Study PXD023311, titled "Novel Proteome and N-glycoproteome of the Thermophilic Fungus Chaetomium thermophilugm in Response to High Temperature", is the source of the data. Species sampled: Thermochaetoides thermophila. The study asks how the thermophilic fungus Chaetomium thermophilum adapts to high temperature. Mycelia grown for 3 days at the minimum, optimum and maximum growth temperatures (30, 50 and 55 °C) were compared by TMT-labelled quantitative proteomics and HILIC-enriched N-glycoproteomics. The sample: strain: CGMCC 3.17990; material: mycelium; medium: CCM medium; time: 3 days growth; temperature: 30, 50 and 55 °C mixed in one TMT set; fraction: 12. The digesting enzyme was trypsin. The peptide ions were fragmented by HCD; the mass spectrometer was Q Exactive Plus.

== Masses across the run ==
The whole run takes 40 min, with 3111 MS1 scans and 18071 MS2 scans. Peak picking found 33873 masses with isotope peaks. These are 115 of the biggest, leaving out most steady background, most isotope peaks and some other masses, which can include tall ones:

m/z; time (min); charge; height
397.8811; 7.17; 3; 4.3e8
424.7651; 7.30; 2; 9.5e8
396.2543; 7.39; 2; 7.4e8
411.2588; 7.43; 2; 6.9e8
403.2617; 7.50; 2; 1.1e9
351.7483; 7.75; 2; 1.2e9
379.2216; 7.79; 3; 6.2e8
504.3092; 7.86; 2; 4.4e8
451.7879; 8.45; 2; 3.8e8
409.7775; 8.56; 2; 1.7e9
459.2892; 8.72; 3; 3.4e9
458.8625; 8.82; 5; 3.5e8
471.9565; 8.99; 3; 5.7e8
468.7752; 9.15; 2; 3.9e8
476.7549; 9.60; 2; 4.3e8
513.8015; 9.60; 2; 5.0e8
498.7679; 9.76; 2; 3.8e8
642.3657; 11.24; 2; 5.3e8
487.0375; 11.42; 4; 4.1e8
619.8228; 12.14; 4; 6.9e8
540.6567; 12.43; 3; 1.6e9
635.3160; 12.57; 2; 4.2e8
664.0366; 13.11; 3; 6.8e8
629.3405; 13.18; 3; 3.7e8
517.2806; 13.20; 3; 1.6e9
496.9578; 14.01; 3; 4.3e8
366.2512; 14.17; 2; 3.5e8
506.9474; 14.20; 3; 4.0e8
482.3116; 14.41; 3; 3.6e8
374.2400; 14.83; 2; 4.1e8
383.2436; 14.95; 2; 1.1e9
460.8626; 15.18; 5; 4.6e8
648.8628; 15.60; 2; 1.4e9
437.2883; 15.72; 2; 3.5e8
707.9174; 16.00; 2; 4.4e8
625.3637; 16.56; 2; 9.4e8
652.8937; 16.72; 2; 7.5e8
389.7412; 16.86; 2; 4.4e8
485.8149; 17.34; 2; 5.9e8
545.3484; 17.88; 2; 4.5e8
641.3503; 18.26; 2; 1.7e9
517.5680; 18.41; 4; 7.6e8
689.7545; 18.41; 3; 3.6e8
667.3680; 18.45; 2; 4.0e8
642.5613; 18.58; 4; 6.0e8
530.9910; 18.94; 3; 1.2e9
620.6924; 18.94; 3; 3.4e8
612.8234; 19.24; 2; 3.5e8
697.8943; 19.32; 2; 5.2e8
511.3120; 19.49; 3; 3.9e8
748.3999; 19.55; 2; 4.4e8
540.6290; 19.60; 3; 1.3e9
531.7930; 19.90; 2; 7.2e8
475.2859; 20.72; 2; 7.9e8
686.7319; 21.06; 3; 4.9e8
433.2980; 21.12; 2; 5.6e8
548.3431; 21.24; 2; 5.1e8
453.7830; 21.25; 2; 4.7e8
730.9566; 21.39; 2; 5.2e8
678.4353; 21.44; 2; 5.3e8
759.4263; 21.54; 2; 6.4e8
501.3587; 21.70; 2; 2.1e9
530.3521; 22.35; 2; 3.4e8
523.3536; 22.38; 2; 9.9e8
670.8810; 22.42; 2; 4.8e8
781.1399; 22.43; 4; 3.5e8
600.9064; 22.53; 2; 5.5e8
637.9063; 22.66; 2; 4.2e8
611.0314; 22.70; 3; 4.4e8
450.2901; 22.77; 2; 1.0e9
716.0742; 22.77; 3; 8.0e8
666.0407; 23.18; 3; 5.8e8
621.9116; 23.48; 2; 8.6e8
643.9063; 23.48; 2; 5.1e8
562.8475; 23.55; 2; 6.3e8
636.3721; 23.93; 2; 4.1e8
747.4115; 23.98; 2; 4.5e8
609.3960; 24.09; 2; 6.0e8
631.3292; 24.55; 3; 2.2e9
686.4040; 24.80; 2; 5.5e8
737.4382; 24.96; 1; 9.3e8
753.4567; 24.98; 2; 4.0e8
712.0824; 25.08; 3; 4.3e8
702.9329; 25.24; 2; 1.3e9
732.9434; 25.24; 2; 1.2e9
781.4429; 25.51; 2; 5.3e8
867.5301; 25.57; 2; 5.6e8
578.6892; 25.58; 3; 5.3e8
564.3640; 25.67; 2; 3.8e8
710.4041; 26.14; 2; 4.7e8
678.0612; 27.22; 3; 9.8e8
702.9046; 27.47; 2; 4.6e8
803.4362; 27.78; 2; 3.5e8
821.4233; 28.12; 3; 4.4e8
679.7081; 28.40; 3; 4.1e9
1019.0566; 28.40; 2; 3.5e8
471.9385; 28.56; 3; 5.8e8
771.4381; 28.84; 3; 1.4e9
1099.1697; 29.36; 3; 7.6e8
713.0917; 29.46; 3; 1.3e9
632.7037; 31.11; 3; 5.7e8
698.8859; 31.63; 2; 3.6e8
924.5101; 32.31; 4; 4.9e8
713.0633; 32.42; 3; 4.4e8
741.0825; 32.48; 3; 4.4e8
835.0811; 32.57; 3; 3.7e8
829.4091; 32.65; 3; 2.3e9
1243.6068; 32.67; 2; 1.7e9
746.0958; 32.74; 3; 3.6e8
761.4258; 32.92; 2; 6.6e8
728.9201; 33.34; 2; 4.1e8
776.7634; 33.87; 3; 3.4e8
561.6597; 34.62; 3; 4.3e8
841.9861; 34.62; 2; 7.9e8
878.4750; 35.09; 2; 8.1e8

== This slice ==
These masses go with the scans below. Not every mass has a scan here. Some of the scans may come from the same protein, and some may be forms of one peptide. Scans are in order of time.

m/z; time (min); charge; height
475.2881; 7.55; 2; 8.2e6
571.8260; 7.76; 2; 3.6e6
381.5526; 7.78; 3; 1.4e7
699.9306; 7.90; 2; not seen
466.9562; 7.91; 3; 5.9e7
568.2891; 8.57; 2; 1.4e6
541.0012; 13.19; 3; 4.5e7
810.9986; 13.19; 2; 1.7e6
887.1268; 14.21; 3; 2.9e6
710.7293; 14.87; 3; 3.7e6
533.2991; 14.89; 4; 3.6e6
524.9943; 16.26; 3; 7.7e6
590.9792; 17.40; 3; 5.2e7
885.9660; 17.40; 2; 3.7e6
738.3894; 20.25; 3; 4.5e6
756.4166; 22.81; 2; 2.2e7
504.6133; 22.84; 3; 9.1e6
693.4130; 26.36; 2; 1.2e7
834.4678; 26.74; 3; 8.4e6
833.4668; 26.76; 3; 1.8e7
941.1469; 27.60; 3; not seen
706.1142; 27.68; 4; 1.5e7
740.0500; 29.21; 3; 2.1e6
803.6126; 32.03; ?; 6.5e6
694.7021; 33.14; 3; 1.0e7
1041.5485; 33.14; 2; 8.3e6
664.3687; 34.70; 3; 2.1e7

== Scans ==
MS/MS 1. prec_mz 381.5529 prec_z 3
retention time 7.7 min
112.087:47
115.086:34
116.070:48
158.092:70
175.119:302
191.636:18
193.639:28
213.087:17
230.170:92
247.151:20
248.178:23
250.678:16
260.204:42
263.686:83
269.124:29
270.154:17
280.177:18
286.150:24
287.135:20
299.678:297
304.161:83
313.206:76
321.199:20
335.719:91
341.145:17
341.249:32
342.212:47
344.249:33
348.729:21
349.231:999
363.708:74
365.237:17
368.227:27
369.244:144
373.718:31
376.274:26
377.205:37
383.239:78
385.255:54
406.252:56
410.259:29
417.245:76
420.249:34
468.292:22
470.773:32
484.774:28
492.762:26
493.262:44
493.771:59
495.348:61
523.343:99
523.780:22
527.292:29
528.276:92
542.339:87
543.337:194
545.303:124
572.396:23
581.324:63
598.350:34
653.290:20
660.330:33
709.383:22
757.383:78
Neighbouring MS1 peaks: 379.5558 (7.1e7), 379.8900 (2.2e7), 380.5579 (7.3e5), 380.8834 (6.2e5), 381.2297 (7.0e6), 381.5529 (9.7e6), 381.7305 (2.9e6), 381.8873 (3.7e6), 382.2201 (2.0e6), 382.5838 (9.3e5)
Peak identities:
* 175.119 = y1
* 304.161 = y2
* 417.245 = y3
* 545.303 = y4
* 660.330 = y5
* 757.383 = y6
* 193.639 = b1^2
* 598.350 = b3
* 299.678 = b3^2
* 363.708 = b4^2
* 420.249 = b5^2
* 484.774 = b6^2
* 158.092 = y1-NH3
* 286.150 = y2-H2O
* 287.135 = y2-NH3
* 527.292 = y4-H2O
* 528.276 = y4-NH3
* 581.324 = b3-NH3
* 709.383 = b4-NH3
* 341.145 = int. PDQ
* 112.087 = imm(R-NH3)
* 230.170 = tag ion
Candidates: {"(tmt)-RPDQLER": 0.99}
Source protein: Cation-transporting ATPase-like protein (CTHT_0032200, G0S4Z4, Chaetomium thermophilum)

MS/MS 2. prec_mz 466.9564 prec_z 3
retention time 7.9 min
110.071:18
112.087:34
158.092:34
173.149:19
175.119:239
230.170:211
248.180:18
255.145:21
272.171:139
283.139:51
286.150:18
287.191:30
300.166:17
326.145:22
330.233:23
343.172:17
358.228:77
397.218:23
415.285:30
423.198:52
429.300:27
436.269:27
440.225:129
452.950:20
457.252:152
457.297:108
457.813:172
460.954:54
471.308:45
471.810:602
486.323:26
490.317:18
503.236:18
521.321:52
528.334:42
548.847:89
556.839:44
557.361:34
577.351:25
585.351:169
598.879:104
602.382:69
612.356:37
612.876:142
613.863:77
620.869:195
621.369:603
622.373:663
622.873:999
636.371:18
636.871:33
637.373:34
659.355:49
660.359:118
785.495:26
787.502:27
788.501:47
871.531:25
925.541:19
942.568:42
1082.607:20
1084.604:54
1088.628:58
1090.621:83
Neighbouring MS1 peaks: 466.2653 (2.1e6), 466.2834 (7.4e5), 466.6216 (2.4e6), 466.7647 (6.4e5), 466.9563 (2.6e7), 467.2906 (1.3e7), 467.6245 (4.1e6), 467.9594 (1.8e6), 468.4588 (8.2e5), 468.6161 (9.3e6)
Peak identities:
* 175.119 = y1
* 457.252 = y4
* 871.531 = y6
* 436.269 = y6^2
* 942.568 = y7
* 521.321 = y8^2
* 556.839 = y9^2
* 287.191 = b1
* 358.228 = b2
* 457.297 = b3
* 528.334 = b4
* 585.351 = b5
* 471.810 = b6^2
* 548.847 = b8^2
* 612.876 = b9^2
* 158.092 = y1-NH3
* 286.150 = y2-NH3
* 343.172 = y3-NH3
* 440.225 = y4-NH3
* 925.541 = y7-NH3
* 330.233 = a2
* 429.300 = a3
* 557.361 = a5
* 460.954 = precursor-H2O^3
* 283.139 = int. PGQ
* 486.323 = int. AGK(tmt)
* 112.087 = imm(R-NH3)
* 230.170 = tag ion
Candidates: {"(tmt)-GAVAGK(tmt)PGQR": 0.99}
Source protein: N-acetyltransferase-like protein (CTHT_0036120, G0S7A1, Chaetomium thermophilum)

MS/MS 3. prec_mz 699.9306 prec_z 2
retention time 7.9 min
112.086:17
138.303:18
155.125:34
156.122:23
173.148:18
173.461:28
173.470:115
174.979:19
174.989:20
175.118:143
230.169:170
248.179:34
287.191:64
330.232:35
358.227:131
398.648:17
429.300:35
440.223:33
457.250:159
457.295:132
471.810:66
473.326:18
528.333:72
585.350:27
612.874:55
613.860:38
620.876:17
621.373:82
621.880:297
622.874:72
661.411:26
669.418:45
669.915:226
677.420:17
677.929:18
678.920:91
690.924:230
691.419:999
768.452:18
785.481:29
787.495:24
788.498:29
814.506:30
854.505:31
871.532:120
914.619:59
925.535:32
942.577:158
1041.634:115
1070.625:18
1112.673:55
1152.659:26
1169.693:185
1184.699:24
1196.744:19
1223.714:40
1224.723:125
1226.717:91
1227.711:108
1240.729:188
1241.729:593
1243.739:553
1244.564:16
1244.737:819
The same neutral mass as scan 2, in a different charge state and at about the same time. The peaks in common include scan 2's b3, b4, b5, b6^2, b9^2, y1, y4 and y6.
Peak identities:
* 175.118 = y1
* 457.250 = y4
* 814.506 = y5
* 871.532 = y6
* 1041.634 = y8
* 1112.673 = y9
* 287.191 = b1
* 358.227 = b2
* 457.295 = b3
* 528.333 = b4
* 585.350 = b5
* 471.810 = b6^2
* 612.874 = b9^2
* 440.223 = y4-NH3
* 854.505 = y6-NH3
* 925.535 = y7-NH3
* 330.232 = a2
* 429.300 = a3
* 690.924 = precursor-H2O^2
* 691.419 = precursor-NH3^2
* 112.086 = imm(R-NH3)
* 230.169 = tag ion
Candidates: {"(tmt)-GAVAGK(tmt)PGQR": 0.99}
Source protein: N-acetyltransferase-like protein (CTHT_0036120, G0S7A1, Chaetomium thermophilum)

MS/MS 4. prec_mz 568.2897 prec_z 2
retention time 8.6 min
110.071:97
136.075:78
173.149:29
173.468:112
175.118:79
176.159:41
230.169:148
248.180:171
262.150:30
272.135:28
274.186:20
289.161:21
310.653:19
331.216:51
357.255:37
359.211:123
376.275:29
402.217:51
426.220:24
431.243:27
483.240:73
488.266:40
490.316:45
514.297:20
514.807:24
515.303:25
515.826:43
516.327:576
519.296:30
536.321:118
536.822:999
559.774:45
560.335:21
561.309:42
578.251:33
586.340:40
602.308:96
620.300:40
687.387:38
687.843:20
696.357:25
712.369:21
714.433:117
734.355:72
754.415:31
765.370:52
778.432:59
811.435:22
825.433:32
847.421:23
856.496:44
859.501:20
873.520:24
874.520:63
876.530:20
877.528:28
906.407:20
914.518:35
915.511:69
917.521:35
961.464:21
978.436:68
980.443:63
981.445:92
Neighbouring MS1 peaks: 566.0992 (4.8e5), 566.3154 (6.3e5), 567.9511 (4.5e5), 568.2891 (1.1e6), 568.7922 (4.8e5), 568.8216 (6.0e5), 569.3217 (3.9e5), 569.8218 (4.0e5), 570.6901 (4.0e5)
Peak identities:
* 175.118 = y1
* 289.161 = y2
* 734.355 = y6
* 402.217 = b2
* 515.303 = b3
* 586.340 = b4
* 687.387 = b5
* 847.421 = b6
* 961.464 = b7
* 272.135 = y2-NH3
* 559.774 = precursor-NH3^2
* 230.169 = tag ion
Candidates: {"(tmt)-GDIATC(cam)NR": 0.85}
Source protein: Uncharacterized protein (CTHT_0025180, G0S5W6, Chaetomium thermophilum)

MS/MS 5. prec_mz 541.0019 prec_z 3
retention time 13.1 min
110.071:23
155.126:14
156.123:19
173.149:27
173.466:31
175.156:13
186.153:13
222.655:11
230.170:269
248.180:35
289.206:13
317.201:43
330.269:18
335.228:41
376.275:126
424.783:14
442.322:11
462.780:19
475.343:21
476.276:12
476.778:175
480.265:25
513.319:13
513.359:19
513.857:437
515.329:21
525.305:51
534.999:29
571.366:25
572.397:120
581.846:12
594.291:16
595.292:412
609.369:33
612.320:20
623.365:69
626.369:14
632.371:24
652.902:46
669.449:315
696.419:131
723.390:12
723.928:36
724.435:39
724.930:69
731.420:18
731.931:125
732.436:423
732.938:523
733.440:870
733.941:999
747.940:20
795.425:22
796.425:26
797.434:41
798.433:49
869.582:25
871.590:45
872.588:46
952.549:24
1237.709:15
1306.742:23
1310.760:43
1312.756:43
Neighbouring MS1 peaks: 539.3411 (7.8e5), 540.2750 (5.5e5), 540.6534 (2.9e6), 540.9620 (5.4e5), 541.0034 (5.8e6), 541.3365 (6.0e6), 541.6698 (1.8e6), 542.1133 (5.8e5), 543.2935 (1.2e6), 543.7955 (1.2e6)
Peak identities:
* 376.275 = y1
* 475.343 = y2
* 572.397 = y3
* 669.449 = y4
* 335.228 = y4^2
* 513.857 = y5^2
* 571.366 = y6^2
* 652.902 = y7^2
* 317.201 = b1
* 480.265 = b2
* 595.292 = b3
* 952.549 = b4
* 476.778 = b4^2
* 525.305 = b5^2
* 623.365 = b7^2
* 289.206 = a1
* 534.999 = precursor-H2O^3
* 230.170 = tag ion
Candidates: {"(tmt)-SYDK(tmt)PPVK(tmt)": 0.99}
Source protein: Eukaryotic translation initiation factor 3 subunit D (CTHT_0003590, G0RZN4, Chaetomium thermophilum)

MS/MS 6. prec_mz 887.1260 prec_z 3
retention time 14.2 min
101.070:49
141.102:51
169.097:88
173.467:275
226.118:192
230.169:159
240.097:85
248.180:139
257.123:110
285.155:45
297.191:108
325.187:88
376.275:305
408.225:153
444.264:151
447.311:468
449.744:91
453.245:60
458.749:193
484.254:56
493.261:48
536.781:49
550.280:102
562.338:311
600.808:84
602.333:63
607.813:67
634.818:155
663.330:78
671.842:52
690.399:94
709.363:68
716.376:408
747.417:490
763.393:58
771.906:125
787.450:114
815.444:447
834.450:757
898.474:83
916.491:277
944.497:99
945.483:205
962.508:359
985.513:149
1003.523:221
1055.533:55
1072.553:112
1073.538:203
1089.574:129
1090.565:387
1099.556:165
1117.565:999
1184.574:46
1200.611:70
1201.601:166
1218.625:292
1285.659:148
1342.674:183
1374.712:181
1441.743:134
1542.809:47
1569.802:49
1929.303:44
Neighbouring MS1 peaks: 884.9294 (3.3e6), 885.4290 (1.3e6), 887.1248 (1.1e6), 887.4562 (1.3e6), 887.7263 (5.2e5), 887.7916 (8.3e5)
Peak identities:
* 376.275 = y1
* 447.311 = y2
* 562.338 = y3
* 690.399 = y4
* 747.417 = y5
* 834.450 = y6
* 962.508 = y7
* 1090.565 = y8
* 1218.625 = y9
* 1374.712 = y11
* 1542.809 = y13
* 771.906 = y13^2
* 444.264 = b2
* 602.333 = b4
* 716.376 = b5
* 815.444 = b6
* 916.491 = b7
* 1003.523 = b8
* 1117.565 = b9
* 1285.659 = b11
* 1342.674 = b12
* 1441.743 = b13
* 1569.802 = b14
* 944.497 = y7-H2O
* 945.483 = y7-NH3
* 1072.553 = y8-H2O
* 1073.538 = y8-NH3
* 536.781 = y8-H2O^2
* 1200.611 = y9-H2O
* 1201.601 = y9-NH3
* 600.808 = y9-H2O^2
* 763.393 = y13-NH3^2
* 484.254 = b3-NH3
* 898.474 = b7-H2O
* 985.513 = b8-H2O
* 1099.556 = b9-H2O
* 787.450 = a6
* 1089.574 = a9
* 141.102 = int. PA-CO
* 169.097 = int. PA
* 226.118 = int. PAG
* 257.123 = int. QQ
* 285.155 = int. GVQ
* 325.187 = int. PAGV
* 453.245 = int. PAGVQ
* 101.070 = imm(Q)
* 230.169 = tag ion
Candidates: {"(tmt)-VN(deam)GTNVTSNPAGVQQQSGQDAK(tmt)": 0.98}
Source protein: Cation-transporting ATPase-like protein (CTHT_0032200, G0S4Z4, Chaetomium thermophilum)

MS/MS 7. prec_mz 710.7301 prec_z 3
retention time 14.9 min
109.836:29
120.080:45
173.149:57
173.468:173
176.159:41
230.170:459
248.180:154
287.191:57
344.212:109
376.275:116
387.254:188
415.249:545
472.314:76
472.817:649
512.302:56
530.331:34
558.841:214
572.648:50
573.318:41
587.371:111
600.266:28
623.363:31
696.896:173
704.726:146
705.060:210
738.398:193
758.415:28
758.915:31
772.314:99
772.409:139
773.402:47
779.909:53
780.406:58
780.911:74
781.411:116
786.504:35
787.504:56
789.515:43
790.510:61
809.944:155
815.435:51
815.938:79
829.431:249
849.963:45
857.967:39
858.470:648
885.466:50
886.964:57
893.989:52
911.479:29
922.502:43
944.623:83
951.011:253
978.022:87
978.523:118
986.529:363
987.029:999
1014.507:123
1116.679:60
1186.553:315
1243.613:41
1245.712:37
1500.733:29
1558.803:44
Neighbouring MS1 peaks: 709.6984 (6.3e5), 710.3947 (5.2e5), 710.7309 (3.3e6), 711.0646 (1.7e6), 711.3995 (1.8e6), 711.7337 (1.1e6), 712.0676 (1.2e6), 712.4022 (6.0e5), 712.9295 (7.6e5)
Peak identities:
* 376.275 = y1
* 587.371 = y3
* 944.623 = y4
* 472.817 = y4^2
* 530.331 = y5^2
* 1116.679 = y6
* 558.841 = y6^2
* 1245.712 = y7
* 623.363 = y7^2
* 696.896 = y8^2
* 809.944 = y10^2
* 858.470 = y11^2
* 572.648 = y11^3
* 893.989 = y12^2
* 922.502 = y13^2
* 287.191 = b1
* 344.212 = b2
* 415.249 = b3
* 512.302 = b4
* 738.398 = b6
* 885.466 = b7
* 1014.507 = b8
* 1186.553 = b10
* 772.409 = b11^2
* 829.431 = b12^2
* 849.963 = y11-NH3^2
* 387.254 = a3
* 704.726 = precursor-H2O^3
* 705.060 = precursor-NH3^3
* 600.266 = int. PPEFE
* 120.080 = imm(F)
* 230.170 = tag ion
Candidates: {"(tmt)-GGAPPEFEGDK(tmt)NPK(tmt)": 0.99}
Source protein: Succinate dehydrogenase assembly factor 4, mitochondrial (CTHT_0000850, G0RYW8, Chaetomium thermophilum)

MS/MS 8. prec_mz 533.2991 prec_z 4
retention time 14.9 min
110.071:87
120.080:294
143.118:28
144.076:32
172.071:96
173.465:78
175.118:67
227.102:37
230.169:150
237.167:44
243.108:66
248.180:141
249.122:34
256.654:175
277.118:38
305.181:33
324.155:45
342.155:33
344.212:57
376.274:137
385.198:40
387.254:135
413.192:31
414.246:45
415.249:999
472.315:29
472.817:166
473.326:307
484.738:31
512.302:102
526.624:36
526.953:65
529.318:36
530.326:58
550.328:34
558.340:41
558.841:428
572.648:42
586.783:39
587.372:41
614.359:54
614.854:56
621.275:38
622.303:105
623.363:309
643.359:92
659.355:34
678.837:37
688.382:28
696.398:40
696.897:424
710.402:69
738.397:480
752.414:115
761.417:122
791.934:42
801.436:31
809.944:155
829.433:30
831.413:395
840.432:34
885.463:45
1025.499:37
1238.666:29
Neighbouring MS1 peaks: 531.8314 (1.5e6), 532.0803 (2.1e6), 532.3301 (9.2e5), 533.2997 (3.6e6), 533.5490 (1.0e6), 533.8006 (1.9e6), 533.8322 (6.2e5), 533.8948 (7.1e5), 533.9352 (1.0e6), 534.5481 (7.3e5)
The same neutral mass as scan 7, in a different charge state and at about the same time. Recurring here: that scan's y3, y4^2, y5^2, y6^2, y7^2, y8^2, y10^2 and y11^3.
Peak identities:
* 376.274 = y1
* 473.326 = y2
* 237.167 = y2^2
* 587.372 = y3
* 472.817 = y4^2
* 530.326 = y5^2
* 558.841 = y6^2
* 623.363 = y7^2
* 696.897 = y8^2
* 761.417 = y9^2
* 809.944 = y10^2
* 572.648 = y11^3
* 344.212 = b2
* 415.249 = b3
* 512.302 = b4
* 738.397 = b6
* 885.463 = b7
* 829.433 = b12^2
* 550.328 = y6-NH3^2
* 614.359 = y7-H2O^2
* 614.854 = y7-NH3^2
* 688.382 = y8-NH3^2
* 752.414 = y9-H2O^2
* 801.436 = y10-NH3^2
* 387.254 = a3
* 710.402 = a6
* 227.102 = int. PE
* 249.122 = int. EF-CO
* 277.118 = int. EF
* 324.155 = int. PPE
* 659.355 = int. EGDK(tmt)
* 120.080 = imm(F)
* 230.169 = tag ion
Candidates: {"(tmt)-GGAPPEFEGDK(tmt)NPK(tmt)": 0.99}
Source protein: Succinate dehydrogenase assembly factor 4, mitochondrial (CTHT_0000850, G0RYW8, Chaetomium thermophilum)

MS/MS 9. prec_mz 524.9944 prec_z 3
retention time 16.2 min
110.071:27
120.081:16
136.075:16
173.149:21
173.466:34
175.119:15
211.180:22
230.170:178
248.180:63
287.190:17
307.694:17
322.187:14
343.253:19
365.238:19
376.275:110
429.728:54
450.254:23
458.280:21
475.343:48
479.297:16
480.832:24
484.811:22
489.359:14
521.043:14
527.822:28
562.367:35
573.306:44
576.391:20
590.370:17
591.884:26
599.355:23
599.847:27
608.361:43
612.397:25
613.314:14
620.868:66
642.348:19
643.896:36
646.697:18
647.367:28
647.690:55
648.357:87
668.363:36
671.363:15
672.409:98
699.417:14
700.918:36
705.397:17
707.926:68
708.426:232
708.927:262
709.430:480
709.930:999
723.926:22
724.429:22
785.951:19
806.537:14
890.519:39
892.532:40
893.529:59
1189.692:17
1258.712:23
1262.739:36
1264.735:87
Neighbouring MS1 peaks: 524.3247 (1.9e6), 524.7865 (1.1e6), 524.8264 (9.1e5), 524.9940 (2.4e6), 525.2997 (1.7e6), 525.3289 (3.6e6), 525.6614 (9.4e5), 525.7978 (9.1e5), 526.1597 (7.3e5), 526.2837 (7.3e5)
Peak identities:
* 376.275 = y1
* 480.832 = y5^2
* 562.367 = y6^2
* 643.896 = y7^2
* 287.190 = b1
* 450.254 = b2
* 613.314 = b3
* 599.355 = b7^2
* 136.075 = imm(Y)
* 230.170 = tag ion
Candidates: {"(tmt)-GYYGGLK(tmt)K(tmt)": 0.90}
Source protein: N-acetyltransferase-like protein (CTHT_0036120, G0S7A1, Chaetomium thermophilum)

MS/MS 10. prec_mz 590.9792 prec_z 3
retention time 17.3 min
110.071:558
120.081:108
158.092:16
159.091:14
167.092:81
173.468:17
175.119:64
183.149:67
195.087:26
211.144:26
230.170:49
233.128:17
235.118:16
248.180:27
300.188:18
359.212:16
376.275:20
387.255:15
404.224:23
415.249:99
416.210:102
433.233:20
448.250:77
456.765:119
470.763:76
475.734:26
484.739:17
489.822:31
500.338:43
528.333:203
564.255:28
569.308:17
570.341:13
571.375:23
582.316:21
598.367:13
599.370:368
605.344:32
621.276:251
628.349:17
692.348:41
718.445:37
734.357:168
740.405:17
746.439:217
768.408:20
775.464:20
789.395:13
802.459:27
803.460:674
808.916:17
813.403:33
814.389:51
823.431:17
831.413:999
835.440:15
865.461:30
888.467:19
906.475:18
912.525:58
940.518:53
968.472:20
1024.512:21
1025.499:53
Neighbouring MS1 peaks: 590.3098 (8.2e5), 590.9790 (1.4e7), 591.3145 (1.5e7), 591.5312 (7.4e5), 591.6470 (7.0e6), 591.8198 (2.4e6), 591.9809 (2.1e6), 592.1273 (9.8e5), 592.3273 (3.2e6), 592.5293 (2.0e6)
Peak identities:
* 175.119 = y1
* 404.224 = y4
* 564.255 = y5
* 621.276 = y6
* 734.357 = y7
* 831.413 = y8
* 416.210 = y8^2
* 968.472 = y9
* 484.739 = y9^2
* 1025.499 = y10
* 415.249 = b3
* 528.333 = b4
* 599.370 = b5
* 746.439 = b6
* 803.460 = b7
* 940.518 = b8
* 470.763 = b8^2
* 158.092 = y1-NH3
* 813.403 = y8-H2O
* 814.389 = y8-NH3
* 475.734 = y9-H2O^2
* 387.255 = a3
* 500.338 = a4
* 571.375 = a5
* 718.445 = a6
* 775.464 = a7
* 912.525 = a8
* 167.092 = int. GH-CO
* 183.149 = int. PL-CO
* 195.087 = int. GH
* 211.144 = int. PL
* 235.118 = int. HP
* 110.071 = imm(H)
* 120.081 = imm(F)
* 230.170 = tag ion
Candidates: {"(tmt)-GGAIAFGHPLGC(cam)TGAR": 0.99}
Source protein: acetyl-CoA C-acyltransferase (CTHT_0042470, G0SAJ1, Chaetomium thermophilum)

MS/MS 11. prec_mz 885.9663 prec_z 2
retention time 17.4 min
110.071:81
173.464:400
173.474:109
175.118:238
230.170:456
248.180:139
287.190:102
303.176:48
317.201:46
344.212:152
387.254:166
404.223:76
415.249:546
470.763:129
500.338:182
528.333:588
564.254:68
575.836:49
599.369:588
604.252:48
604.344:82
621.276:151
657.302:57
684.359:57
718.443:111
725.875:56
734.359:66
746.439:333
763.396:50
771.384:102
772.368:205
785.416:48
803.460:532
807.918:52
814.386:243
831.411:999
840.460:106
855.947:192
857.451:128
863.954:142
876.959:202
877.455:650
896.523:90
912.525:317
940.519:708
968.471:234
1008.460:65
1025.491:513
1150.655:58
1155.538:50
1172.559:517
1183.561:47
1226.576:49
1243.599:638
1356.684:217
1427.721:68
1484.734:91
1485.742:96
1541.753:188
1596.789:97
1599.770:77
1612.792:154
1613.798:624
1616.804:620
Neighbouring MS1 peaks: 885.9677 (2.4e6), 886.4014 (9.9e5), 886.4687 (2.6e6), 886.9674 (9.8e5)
Same neutral mass as scan 10, at another charge and at about the same time. Recurring here: that scan's y1, y4, y5, y6, y7, y8, y9 and y10.
Peak identities:
* 175.118 = y1
* 303.176 = y3
* 404.223 = y4
* 564.254 = y5
* 621.276 = y6
* 734.359 = y7
* 831.411 = y8
* 968.471 = y9
* 1025.491 = y10
* 1172.559 = y11
* 1243.599 = y12
* 1356.684 = y13
* 1427.721 = y14
* 1484.734 = y15
* 287.190 = b1
* 344.212 = b2
* 415.249 = b3
* 528.333 = b4
* 599.369 = b5
* 746.439 = b6
* 803.460 = b7
* 940.519 = b8
* 470.763 = b8^2
* 1150.655 = b10
* 575.836 = b10^2
* 604.344 = b11^2
* 684.359 = b12^2
* 763.396 = b14^2
* 604.252 = y6-NH3
* 814.386 = y8-NH3
* 1008.460 = y10-NH3
* 1155.538 = y11-NH3
* 1226.576 = y12-NH3
* 725.875 = b13-H2O^2
* 387.254 = a3
* 500.338 = a4
* 718.443 = a6
* 912.525 = a8
* 876.959 = precursor-H2O^2
* 877.455 = precursor-NH3^2
* 110.071 = imm(H)
* 230.170 = tag ion
* 1485.742 = y15+i
Candidates: {"(tmt)-GGAIAFGHPLGC(cam)TGAR": 0.99}
Source protein: acetyl-CoA C-acyltransferase (CTHT_0042470, G0SAJ1, Chaetomium thermophilum)

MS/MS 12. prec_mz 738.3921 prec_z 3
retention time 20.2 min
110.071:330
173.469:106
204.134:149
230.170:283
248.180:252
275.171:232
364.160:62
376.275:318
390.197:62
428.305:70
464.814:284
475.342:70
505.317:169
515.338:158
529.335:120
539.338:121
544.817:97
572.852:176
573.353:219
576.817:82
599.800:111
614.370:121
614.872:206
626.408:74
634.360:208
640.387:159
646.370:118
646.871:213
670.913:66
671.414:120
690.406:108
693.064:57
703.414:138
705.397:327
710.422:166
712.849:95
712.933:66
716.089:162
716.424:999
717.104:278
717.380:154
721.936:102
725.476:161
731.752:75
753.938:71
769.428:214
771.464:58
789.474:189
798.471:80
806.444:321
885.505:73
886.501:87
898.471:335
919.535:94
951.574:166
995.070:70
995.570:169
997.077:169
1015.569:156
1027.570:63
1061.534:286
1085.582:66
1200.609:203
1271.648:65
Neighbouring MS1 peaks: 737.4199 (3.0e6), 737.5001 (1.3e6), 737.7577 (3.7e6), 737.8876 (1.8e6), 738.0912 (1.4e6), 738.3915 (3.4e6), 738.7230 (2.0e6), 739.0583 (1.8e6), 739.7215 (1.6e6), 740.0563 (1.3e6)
Peak identities:
* 376.275 = y1
* 539.338 = y2
* 640.387 = y3
* 769.428 = y4
* 898.471 = y5
* 1061.534 = y6
* 599.800 = y7^2
* 712.849 = y9^2
* 690.406 = b4
* 789.474 = b5
* 1015.569 = b7
* 576.817 = b8^2
* 626.408 = b4-CH4SO
* 725.476 = b5-CH4SO
* 771.464 = b5-H2O
* 951.574 = b7-CH4SO
* 364.160 = int. PEH
* 110.071 = imm(H)
* 230.170 = tag ion
Candidates: {"(tmt)-M(ox)LVTVPEHYEETYK(tmt)": 0.99}
Source protein: Cation-transporting ATPase-like protein (CTHT_0032200, G0S4Z4, Chaetomium thermophilum)
Probably co-isolated: (tmt)-K(tmt)LIDESM(ox)LTAEEK(tmt), 3+, precursor 737.42. Ions: y2 505.317, y3 634.360, y4 705.397, y5 806.444, y6 919.535

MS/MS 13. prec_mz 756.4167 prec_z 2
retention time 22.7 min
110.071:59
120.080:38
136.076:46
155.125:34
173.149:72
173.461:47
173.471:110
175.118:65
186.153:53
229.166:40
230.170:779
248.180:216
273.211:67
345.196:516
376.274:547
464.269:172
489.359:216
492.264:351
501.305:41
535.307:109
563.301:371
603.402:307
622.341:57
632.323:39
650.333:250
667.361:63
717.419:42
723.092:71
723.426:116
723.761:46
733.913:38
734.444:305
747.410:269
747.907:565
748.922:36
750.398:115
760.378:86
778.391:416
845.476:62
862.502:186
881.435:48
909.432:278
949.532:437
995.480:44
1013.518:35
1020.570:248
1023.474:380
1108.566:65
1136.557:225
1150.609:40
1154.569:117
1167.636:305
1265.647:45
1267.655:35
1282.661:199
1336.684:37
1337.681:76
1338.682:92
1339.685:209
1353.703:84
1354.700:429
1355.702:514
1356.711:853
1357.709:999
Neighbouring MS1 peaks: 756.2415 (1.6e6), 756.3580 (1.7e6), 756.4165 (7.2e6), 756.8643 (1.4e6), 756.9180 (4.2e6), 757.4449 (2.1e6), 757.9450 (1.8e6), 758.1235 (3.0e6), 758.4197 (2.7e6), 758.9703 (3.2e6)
Peak identities:
* 376.274 = y1
* 489.359 = y2
* 603.402 = y3
* 734.444 = y4
* 862.502 = y5
* 949.532 = y6
* 1020.570 = y7
* 1167.636 = y8
* 345.196 = b1
* 492.264 = b2
* 563.301 = b3
* 650.333 = b4
* 778.391 = b5
* 909.432 = b6
* 1023.474 = b7
* 1136.557 = b8
* 717.419 = y4-NH3
* 845.476 = y5-NH3
* 1150.609 = y8-NH3
* 632.323 = b4-H2O
* 760.378 = b5-H2O
* 464.269 = a2
* 535.307 = a3
* 622.341 = a4
* 750.398 = a5
* 881.435 = a6
* 995.480 = a7
* 1108.566 = a8
* 747.410 = precursor-H2O^2
* 747.907 = precursor-NH3^2
* 120.080 = imm(F)
* 230.170 = tag ion
Candidates: {"(tmt)-DFASQMNLK(tmt)": 0.99}
Source protein: Eukaryotic translation initiation factor 3 subunit D (CTHT_0003590, G0RZN4, Chaetomium thermophilum)

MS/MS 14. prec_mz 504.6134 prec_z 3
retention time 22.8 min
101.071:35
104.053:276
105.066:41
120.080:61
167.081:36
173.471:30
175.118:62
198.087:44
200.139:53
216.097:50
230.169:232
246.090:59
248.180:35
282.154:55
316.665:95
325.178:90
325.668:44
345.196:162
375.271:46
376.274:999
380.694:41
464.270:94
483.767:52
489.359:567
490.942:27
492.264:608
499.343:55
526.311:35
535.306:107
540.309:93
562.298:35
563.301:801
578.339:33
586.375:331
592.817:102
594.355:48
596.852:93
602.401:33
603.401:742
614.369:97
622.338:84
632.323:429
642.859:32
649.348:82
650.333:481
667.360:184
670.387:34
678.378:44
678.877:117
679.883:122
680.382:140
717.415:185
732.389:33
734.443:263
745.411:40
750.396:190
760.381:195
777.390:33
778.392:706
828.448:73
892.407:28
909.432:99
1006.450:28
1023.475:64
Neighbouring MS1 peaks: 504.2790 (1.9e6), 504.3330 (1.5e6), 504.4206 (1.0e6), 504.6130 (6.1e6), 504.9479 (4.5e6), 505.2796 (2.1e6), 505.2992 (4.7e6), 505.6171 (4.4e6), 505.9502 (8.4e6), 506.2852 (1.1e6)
Same neutral mass as scan 13, at another charge and at about the same time. Shared peaks include that scan's b4, b5, b6, b7, y1, y2, y3 and y4.
Peak identities:
* 376.274 = y1
* 489.359 = y2
* 603.401 = y3
* 734.443 = y4
* 345.196 = b1
* 492.264 = b2
* 563.301 = b3
* 650.333 = b4
* 778.392 = b5
* 909.432 = b6
* 1023.475 = b7
* 586.375 = y3-NH3
* 717.415 = y4-NH3
* 632.323 = b4-H2O
* 760.381 = b5-H2O
* 892.407 = b6-NH3
* 1006.450 = b7-NH3
* 464.270 = a2
* 535.306 = a3
* 622.338 = a4
* 750.396 = a5
* 198.087 = int. SQ-H2O
* 216.097 = int. SQ
* 246.090 = int. MN
* 101.071 = imm(Q)
* 104.053 = imm(M)
* 120.080 = imm(F)
* 230.169 = tag ion
Candidates: {"(tmt)-DFASQMNLK(tmt)": 0.99}
Source protein: Eukaryotic translation initiation factor 3 subunit D (CTHT_0003590, G0RZN4, Chaetomium thermophilum)

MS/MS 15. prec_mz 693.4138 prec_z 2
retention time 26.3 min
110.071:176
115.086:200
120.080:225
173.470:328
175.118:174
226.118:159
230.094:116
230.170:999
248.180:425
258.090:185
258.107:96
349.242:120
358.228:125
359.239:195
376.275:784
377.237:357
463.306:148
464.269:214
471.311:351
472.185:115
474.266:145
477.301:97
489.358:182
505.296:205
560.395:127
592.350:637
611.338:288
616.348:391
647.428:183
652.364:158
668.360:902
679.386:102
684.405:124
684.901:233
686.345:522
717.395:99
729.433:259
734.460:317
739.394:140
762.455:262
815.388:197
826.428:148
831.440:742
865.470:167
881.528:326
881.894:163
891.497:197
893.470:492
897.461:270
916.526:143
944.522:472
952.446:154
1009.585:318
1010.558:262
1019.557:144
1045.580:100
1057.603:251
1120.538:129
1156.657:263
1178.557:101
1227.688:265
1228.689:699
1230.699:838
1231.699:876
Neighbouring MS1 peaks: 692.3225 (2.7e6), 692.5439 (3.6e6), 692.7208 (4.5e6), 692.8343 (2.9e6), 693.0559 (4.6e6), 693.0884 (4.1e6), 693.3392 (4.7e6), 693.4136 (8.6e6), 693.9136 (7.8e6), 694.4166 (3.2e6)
Peak identities:
* 376.275 = y1
* 489.358 = y2
* 560.395 = y3
* 647.428 = y4
* 734.460 = y5
* 881.528 = y6
* 1009.585 = y7
* 377.237 = b1
* 505.296 = b2
* 652.364 = b3
* 739.394 = b4
* 826.428 = b5
* 897.461 = b6
* 349.242 = a1
* 477.301 = a2
* 684.405 = precursor-H2O^2
* 684.901 = precursor-NH3^2
* 120.080 = imm(F)
* 230.170 = tag ion
Candidates: {"(tmt)-FQFSSALK(tmt)": 0.99}
Source protein: Cation-transporting ATPase-like protein (CTHT_0032200, G0S4Z4, Chaetomium thermophilum)

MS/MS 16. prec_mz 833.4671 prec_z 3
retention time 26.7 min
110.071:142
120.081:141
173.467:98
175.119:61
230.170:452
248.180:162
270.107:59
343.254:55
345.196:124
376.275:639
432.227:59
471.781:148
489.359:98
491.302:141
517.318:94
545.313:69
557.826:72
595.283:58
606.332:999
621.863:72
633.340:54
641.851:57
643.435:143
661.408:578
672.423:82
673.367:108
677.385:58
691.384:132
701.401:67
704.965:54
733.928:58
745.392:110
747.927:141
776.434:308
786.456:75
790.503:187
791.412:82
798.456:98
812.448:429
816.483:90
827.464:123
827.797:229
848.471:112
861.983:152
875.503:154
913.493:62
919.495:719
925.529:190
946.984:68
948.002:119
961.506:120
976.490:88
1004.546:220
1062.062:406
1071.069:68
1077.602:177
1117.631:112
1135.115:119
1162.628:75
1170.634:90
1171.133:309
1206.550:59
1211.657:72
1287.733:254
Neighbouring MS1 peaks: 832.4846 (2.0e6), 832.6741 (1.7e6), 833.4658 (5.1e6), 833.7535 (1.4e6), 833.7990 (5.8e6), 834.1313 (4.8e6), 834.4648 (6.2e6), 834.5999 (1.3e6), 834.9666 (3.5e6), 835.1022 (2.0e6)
Peak identities:
* 376.275 = y1
* 491.302 = y2
* 661.408 = y4
* 776.434 = y5
* 875.503 = y6
* 1004.546 = y7
* 1117.631 = y8
* 1287.733 = y10
* 1077.602 = y18^2
* 345.196 = b1
* 432.227 = b2
* 545.313 = b3
* 673.367 = b4
* 786.456 = b5
* 471.781 = b6^2
* 1211.657 = b9
* 606.332 = b9^2
* 641.851 = b10^2
* 691.384 = b11^2
* 747.927 = b12^2
* 812.448 = b13^2
* 861.983 = b14^2
* 919.495 = b15^2
* 948.002 = b16^2
* 1062.062 = b18^2
* 925.529 = b6-NH3
* 633.340 = b10-NH3^2
* 517.318 = a3
* 827.464 = precursor-H2O^3
* 827.797 = precursor-NH3^3
* 270.107 = int. PGD
* 230.170 = tag ion
Candidates: {"(tmt)-DSIQLRPGDAVLEVDGLDK(tmt)": 0.99}
Source protein: Cation-transporting ATPase-like protein (CTHT_0032200, G0S4Z4, Chaetomium thermophilum)

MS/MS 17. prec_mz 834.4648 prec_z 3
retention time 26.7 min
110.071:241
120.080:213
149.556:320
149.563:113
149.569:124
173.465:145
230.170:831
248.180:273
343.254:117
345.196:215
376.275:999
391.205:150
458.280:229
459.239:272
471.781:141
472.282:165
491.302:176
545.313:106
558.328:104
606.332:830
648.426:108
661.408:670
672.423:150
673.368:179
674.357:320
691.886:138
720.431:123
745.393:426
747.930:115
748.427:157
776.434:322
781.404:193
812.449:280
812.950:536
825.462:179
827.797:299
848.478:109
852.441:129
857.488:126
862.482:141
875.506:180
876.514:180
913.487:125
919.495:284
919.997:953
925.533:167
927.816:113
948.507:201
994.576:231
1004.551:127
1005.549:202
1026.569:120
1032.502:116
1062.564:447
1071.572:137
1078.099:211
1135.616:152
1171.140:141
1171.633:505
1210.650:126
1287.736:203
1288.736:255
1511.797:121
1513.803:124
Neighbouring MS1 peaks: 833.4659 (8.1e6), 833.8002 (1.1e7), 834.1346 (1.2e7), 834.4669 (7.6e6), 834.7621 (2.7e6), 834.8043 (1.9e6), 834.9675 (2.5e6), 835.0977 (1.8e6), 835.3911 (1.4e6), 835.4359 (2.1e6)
Peak identities:
* 376.275 = y1
* 491.302 = y2
* 661.408 = y4
* 776.434 = y5
* 875.506 = y6
* 1004.551 = y7
* 1287.736 = y10
* 345.196 = b1
* 545.313 = b3
* 673.368 = b4
* 471.781 = b6^2
* 606.332 = b9^2
* 747.930 = b12^2
* 812.449 = b13^2
* 919.495 = b15^2
* 857.488 = y6-H2O
* 925.533 = b6-NH3
* 827.797 = precursor-NH3^3
* 230.170 = tag ion
* 472.282 = b6^2+i
* 748.427 = b12^2+i
* 812.950 = b13^2+i
* 876.514 = y6+i
* 919.997 = b15^2+i
* 1005.549 = y7+i
* 1288.736 = y10+i
Candidates: {"(tmt)-DSIQLRPGDAVLEVDGLDK(tmt) via the M+3 peak": 0.98}
Source protein: Cation-transporting ATPase-like protein (CTHT_0032200, G0S4Z4, Chaetomium thermophilum)

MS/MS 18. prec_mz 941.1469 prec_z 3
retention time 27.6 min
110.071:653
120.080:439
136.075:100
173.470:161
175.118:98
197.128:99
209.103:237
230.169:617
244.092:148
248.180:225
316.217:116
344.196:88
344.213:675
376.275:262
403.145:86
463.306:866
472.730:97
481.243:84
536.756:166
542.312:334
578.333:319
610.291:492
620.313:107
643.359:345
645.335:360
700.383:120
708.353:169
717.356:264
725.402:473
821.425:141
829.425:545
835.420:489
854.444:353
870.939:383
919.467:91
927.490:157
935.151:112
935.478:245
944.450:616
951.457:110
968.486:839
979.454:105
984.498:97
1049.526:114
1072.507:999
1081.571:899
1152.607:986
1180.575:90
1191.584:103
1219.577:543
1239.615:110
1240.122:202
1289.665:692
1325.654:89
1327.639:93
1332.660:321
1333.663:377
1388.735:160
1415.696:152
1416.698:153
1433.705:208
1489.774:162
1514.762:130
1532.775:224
Peak identities:
* 376.275 = y1
* 463.306 = y2
* 578.333 = y3
* 725.402 = y4
* 854.444 = y5
* 968.486 = y6
* 1081.571 = y7
* 1152.607 = y8
* 1289.665 = y9
* 645.335 = y9^2
* 1388.735 = y10
* 1489.774 = y11
* 1239.615 = y20^2
* 344.213 = b1
* 542.312 = b3
* 643.359 = b4
* 700.383 = b5
* 829.425 = b6
* 944.450 = b7
* 1072.507 = b8
* 1219.577 = b9
* 1332.660 = b10
* 1433.705 = b11
* 1532.775 = b12
* 835.420 = b13^2
* 870.939 = b14^2
* 984.498 = b16^2
* 951.457 = y6-NH3
* 1415.696 = b11-H2O
* 1514.762 = b12-H2O
* 316.217 = a1
* 1191.584 = a9
* 935.151 = precursor-H2O^3
* 935.478 = precursor-NH3^3
* 209.103 = int. HA
* 244.092 = int. DQ
* 403.145 = int. TGED
* 110.071 = imm(H)
* 120.080 = imm(F)
* 230.169 = tag ion
* 1240.122 = y20^2+i
* 1333.663 = b10+i
* 1416.698 = b11-H2O+i
Candidates: {"(tmt)-NPTTGEDQFITVHALNEFDSK(tmt)": 0.99}
Source protein: Eukaryotic translation initiation factor 3 subunit D (CTHT_0003590, G0RZN4, Chaetomium thermophilum)

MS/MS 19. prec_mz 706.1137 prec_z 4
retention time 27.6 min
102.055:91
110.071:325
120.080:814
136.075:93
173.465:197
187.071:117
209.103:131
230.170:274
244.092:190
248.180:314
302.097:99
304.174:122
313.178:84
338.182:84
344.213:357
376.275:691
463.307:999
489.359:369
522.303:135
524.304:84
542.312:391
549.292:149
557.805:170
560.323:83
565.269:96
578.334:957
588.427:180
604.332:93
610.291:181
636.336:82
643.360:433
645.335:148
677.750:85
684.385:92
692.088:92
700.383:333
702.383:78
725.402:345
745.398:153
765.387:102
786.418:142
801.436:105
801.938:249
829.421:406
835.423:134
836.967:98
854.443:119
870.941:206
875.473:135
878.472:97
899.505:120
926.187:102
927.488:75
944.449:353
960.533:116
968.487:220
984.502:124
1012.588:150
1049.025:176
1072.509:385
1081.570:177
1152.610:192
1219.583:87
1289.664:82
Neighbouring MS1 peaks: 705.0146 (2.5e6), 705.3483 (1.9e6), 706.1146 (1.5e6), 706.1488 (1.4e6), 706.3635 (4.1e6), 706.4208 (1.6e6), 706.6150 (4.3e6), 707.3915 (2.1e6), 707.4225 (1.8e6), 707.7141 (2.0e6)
The same neutral mass as scan 18, in a different charge state and at about the same time. Recurring here: scan 18's y3, y4, y5, y6, y7, y8, y9 and y9^2.
Peak identities:
* 376.275 = y1
* 463.307 = y2
* 578.334 = y3
* 725.402 = y4
* 854.443 = y5
* 968.487 = y6
* 1081.570 = y7
* 1152.610 = y8
* 1289.664 = y9
* 645.335 = y9^2
* 745.398 = y11^2
* 801.938 = y12^2
* 875.473 = y13^2
* 344.213 = b1
* 542.312 = b3
* 643.360 = b4
* 700.383 = b5
* 829.421 = b6
* 944.449 = b7
* 1072.509 = b8
* 1219.583 = b9
* 835.423 = b13^2
* 870.941 = b14^2
* 927.488 = b15^2
* 984.502 = b16^2
* 1049.025 = b17^2
* 560.323 = y3-H2O
* 636.336 = y9-H2O^2
* 524.304 = b3-H2O
* 187.071 = int. GE
* 209.103 = int. HA
* 244.092 = int. DQ
* 302.097 = int. GED
* 338.182 = int. TVH
* 102.055 = imm(E)
* 110.071 = imm(H)
* 120.080 = imm(F)
* 230.170 = tag ion
Candidates: {"(tmt)-NPTTGEDQFITVHALNEFDSK(tmt)": 0.99}
Source protein: Eukaryotic translation initiation factor 3 subunit D (CTHT_0003590, G0RZN4, Chaetomium thermophilum)

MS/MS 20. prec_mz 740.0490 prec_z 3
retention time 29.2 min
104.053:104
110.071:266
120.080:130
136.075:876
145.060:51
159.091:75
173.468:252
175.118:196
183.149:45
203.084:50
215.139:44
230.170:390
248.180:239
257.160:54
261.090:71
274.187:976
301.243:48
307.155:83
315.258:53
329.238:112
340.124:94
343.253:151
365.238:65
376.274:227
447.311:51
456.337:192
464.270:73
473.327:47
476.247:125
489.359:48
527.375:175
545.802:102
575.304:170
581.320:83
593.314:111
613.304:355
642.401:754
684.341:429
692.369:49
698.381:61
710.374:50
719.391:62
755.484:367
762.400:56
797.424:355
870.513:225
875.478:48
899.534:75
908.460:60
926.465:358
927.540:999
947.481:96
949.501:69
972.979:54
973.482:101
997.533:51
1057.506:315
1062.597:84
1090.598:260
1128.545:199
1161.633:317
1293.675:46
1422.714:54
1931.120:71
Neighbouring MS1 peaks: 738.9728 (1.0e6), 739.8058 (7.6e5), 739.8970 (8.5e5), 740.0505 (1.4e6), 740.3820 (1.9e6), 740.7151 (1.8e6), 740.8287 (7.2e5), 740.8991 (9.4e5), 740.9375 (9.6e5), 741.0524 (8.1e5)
Peak identities:
* 175.118 = y1
* 274.187 = y2
* 476.247 = y4
* 613.304 = y5
* 307.155 = y5^2
* 684.341 = y6
* 797.424 = y7
* 926.465 = y8
* 1057.506 = y9
* 1128.545 = y10
* 343.253 = b1
* 456.337 = b2
* 527.375 = b3
* 642.401 = b4
* 755.484 = b5
* 870.513 = b6
* 927.540 = b7
* 1090.598 = b8
* 1161.633 = b9
* 972.979 = b16^2
* 257.160 = y2-NH3
* 908.460 = y8-H2O
* 315.258 = a1
* 899.534 = a7
* 1062.597 = a8
* 203.084 = int. AM
* 261.090 = int. ME
* 340.124 = int. HSD
* 104.053 = imm(M)
* 110.071 = imm(H)
* 136.075 = imm(Y)
* 230.170 = tag ion
* 973.482 = b16^2+i
Candidates: {"(tmt)-LIADLN(deam)GYAMELAHSDVR": 0.99}
Source protein: Uncharacterized protein (CTHT_0025180, G0S5W6, Chaetomium thermophilum)

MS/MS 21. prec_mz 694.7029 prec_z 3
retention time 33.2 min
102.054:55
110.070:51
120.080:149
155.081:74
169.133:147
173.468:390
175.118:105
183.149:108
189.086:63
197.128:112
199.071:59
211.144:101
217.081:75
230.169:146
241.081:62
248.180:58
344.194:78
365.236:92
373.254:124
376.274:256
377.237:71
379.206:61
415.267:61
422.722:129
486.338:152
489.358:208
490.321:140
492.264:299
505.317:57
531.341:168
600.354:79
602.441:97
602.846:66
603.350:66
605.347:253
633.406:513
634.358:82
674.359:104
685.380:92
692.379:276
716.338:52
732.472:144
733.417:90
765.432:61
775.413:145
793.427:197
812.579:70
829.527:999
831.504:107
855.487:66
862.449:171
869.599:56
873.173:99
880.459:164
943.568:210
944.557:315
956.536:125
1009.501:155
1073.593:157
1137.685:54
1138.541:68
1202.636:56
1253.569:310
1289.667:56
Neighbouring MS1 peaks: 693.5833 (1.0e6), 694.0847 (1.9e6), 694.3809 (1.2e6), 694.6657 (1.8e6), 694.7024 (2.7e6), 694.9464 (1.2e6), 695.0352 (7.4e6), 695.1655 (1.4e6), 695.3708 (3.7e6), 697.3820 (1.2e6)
Peak identities:
* 175.118 = y1
* 373.254 = y3
* 486.338 = y4
* 633.406 = y5
* 732.472 = y6
* 829.527 = y7
* 415.267 = y7^2
* 944.557 = y8
* 1073.593 = y9
* 1202.636 = y10
* 1289.667 = y11
* 377.237 = b1
* 492.264 = b2
* 605.347 = b3
* 692.379 = b4
* 793.427 = b5
* 880.459 = b6
* 1009.501 = b7
* 1138.541 = b8
* 1253.569 = b9
* 775.413 = b5-H2O
* 862.449 = b6-H2O
* 765.432 = a5
* 169.133 = int. PV-CO
* 189.086 = int. ST
* 197.128 = int. PV
* 199.071 = int. SE-H2O
* 217.081 = int. SE
* 344.194 = int. PVF
* 102.054 = imm(E)
* 120.080 = imm(F)
* 230.169 = tag ion
Candidates: {"(tmt)-FDLSTSEEDPVFIVVR": 0.99}
Source protein: Eukaryotic translation initiation factor 3 subunit D (CTHT_0003590, G0RZN4, Chaetomium thermophilum)

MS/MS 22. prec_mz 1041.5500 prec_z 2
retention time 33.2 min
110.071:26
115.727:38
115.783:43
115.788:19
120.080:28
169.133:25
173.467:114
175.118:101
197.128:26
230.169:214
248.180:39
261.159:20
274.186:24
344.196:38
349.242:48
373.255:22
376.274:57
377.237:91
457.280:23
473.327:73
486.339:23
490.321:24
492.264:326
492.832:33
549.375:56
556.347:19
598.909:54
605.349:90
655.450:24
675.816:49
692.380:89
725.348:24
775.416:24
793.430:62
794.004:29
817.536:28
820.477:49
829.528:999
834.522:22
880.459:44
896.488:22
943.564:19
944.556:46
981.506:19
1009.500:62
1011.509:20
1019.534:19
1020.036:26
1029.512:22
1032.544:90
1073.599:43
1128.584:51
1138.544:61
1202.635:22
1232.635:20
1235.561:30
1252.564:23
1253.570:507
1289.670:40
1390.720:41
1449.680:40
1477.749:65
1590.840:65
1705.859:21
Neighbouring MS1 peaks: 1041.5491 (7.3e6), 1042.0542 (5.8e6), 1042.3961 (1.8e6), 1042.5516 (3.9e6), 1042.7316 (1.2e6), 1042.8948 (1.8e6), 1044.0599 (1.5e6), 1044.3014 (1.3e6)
The same neutral mass as scan 21, at another charge and at about the same time. The peaks in common include scan 21's y1, y3, y4, y7, y8, y9, y10 and y11.
Peak identities:
* 175.118 = y1
* 274.186 = y2
* 373.255 = y3
* 486.339 = y4
* 829.528 = y7
* 944.556 = y8
* 1073.599 = y9
* 1202.635 = y10
* 1289.670 = y11
* 1390.720 = y12
* 1477.749 = y13
* 1590.840 = y14
* 1705.859 = y15
* 377.237 = b1
* 492.264 = b2
* 605.349 = b3
* 692.380 = b4
* 793.430 = b5
* 880.459 = b6
* 1009.500 = b7
* 1138.544 = b8
* 1253.570 = b9
* 1449.680 = b11
* 775.416 = b5-H2O
* 1235.561 = b9-H2O
* 349.242 = a1
* 981.506 = a7
* 1032.544 = precursor-H2O^2
* 169.133 = int. PV-CO
* 197.128 = int. PV
* 261.159 = int. FI
* 344.196 = int. PVF
* 457.280 = int. PVFI
* 556.347 = int. PVFIV
* 120.080 = imm(F)
* 230.169 = tag ion
Candidates: {"(tmt)-FDLSTSEEDPVFIVVR": 0.99}
Source protein: Eukaryotic translation initiation factor 3 subunit D (CTHT_0003590, G0RZN4, Chaetomium thermophilum)

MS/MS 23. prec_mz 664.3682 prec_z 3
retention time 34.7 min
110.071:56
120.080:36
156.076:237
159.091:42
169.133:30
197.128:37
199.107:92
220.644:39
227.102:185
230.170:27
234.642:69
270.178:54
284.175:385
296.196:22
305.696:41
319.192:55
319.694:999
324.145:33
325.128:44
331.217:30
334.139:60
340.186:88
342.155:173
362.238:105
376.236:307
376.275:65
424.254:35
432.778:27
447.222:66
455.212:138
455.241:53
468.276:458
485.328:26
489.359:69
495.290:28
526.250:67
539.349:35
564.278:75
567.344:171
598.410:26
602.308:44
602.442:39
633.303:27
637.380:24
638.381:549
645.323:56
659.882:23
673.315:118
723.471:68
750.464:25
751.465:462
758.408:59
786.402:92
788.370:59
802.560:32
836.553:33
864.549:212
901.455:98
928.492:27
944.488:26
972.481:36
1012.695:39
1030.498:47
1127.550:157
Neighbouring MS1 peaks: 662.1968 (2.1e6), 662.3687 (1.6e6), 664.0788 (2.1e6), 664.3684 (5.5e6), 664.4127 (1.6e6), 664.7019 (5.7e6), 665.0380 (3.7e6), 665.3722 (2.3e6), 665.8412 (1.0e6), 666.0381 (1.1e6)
Peak identities:
* 156.076 = y1
* 342.155 = y2
* 455.241 = y3
* 602.308 = y4
* 788.370 = y6
* 901.455 = y7
* 1030.498 = y8
* 1127.550 = y9
* 564.278 = y9^2
* 331.217 = b1
* 468.276 = b2
* 234.642 = b2^2
* 567.344 = b3
* 284.175 = b3^2
* 638.381 = b4
* 319.694 = b4^2
* 751.465 = b5
* 376.236 = b5^2
* 864.549 = b6
* 432.778 = b6^2
* 659.882 = b10^2
* 324.145 = y2-H2O
* 539.349 = a3
* 723.471 = a5
* 836.553 = a6
* 199.107 = int. PE-CO
* 227.102 = int. PE
* 334.139 = int. DAF
* 340.186 = int. LPE
* 447.222 = int. LDAF
* 455.212 = int. PELD
* 526.250 = int. PELDA
* 673.315 = int. PELDAF
* 110.071 = imm(H)
* 120.080 = imm(F)
* 159.091 = imm(W)
* 230.170 = tag ion
Candidates: {"(tmt)-THVALLPELDAFLWH": 0.99}
Source protein: N-acetyltransferase-like protein (CTHT_0036120, G0S7A1, Chaetomium thermophilum)

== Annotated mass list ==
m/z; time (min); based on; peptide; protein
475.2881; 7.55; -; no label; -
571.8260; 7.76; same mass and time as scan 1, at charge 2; (tmt)-RPDQLER; Cation-transporting ATPase-like protein (G0S4Z4)
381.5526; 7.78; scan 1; (tmt)-RPDQLER; Cation-transporting ATPase-like protein (G0S4Z4)
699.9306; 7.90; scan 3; (tmt)-GAVAGK(tmt)PGQR; N-acetyltransferase-like protein (G0S7A1)
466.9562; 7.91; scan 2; (tmt)-GAVAGK(tmt)PGQR; N-acetyltransferase-like protein (G0S7A1)
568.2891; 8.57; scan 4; (tmt)-GDIATC(cam)NR; Uncharacterized protein (G0S5W6)
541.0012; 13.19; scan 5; (tmt)-SYDK(tmt)PPVK(tmt); Eukaryotic translation initiation factor 3 subunit D (G0RZN4)
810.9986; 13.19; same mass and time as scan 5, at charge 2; (tmt)-SYDK(tmt)PPVK(tmt); Eukaryotic translation initiation factor 3 subunit D (G0RZN4)
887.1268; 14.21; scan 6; (tmt)-VN(deam)GTNVTSNPAGVQQQSGQDAK(tmt); Cation-transporting ATPase-like protein (G0S4Z4)
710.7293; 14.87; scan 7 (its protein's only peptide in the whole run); (tmt)-GGAPPEFEGDK(tmt)NPK(tmt); Succinate dehydrogenase assembly factor 4, mitochondrial (G0RYW8) (rests on one peptide)
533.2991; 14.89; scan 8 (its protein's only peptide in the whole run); (tmt)-GGAPPEFEGDK(tmt)NPK(tmt); Succinate dehydrogenase assembly factor 4, mitochondrial (G0RYW8) (rests on one peptide)
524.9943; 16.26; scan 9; (tmt)-GYYGGLK(tmt)K(tmt); N-acetyltransferase-like protein (G0S7A1)
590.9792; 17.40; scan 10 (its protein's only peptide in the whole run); (tmt)-GGAIAFGHPLGC(cam)TGAR; acetyl-CoA C-acyltransferase (G0SAJ1) (rests on one peptide)
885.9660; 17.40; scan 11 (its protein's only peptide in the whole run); (tmt)-GGAIAFGHPLGC(cam)TGAR; acetyl-CoA C-acyltransferase (G0SAJ1) (rests on one peptide)
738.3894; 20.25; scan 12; (tmt)-M(ox)LVTVPEHYEETYK(tmt); Cation-transporting ATPase-like protein (G0S4Z4)
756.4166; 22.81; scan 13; (tmt)-DFASQMNLK(tmt); Eukaryotic translation initiation factor 3 subunit D (G0RZN4)
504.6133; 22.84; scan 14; (tmt)-DFASQMNLK(tmt); Eukaryotic translation initiation factor 3 subunit D (G0RZN4)
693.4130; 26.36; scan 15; (tmt)-FQFSSALK(tmt); Cation-transporting ATPase-like protein (G0S4Z4)
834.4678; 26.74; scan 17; (tmt)-DSIQLRPGDAVLEVDGLDK(tmt) via the M+3 peak; Cation-transporting ATPase-like protein (G0S4Z4)
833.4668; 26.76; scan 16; (tmt)-DSIQLRPGDAVLEVDGLDK(tmt); Cation-transporting ATPase-like protein (G0S4Z4)
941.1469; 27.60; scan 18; (tmt)-NPTTGEDQFITVHALNEFDSK(tmt); Eukaryotic translation initiation factor 3 subunit D (G0RZN4)
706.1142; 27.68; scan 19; (tmt)-NPTTGEDQFITVHALNEFDSK(tmt); Eukaryotic translation initiation factor 3 subunit D (G0RZN4)
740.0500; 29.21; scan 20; (tmt)-LIADLN(deam)GYAMELAHSDVR; Uncharacterized protein (G0S5W6)
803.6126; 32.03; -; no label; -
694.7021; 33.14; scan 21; (tmt)-FDLSTSEEDPVFIVVR; Eukaryotic translation initiation factor 3 subunit D (G0RZN4)
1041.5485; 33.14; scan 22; (tmt)-FDLSTSEEDPVFIVVR; Eukaryotic translation initiation factor 3 subunit D (G0RZN4)
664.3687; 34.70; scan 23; (tmt)-THVALLPELDAFLWH; N-acetyltransferase-like protein (G0S7A1)

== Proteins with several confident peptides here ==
- Scans 1, 6, 12, 15, 16 and 17: 5 peptides of Cation-transporting ATPase-like protein (CTHT_0032200, G0S4Z4, Chaetomium thermophilum). These scans cover residues 322-340, 610-617, 653-666, 955-976 and 1266-1272 of its 1328 residues.
- Scans 2, 3, 9 and 23: 3 peptides of N-acetyltransferase-like protein (CTHT_0036120, G0S7A1, Chaetomium thermophilum). These scans cover residues 247-261, 281-290 and 298-305 of its 406 residues.
- Scans 4 and 20: 2 peptides of Uncharacterized protein (CTHT_0025180, G0S5W6, Chaetomium thermophilum). These scans cover residues 305-322 and 758-765 of its 796 residues.
- Scans 5, 13, 14, 18, 19, 21 and 22: 4 peptides of Eukaryotic translation initiation factor 3 subunit D (CTHT_0003590, G0RZN4, Chaetomium thermophilum). These scans cover residues 222-229, 384-399, 408-428 and 504-512 of its 1494 residues.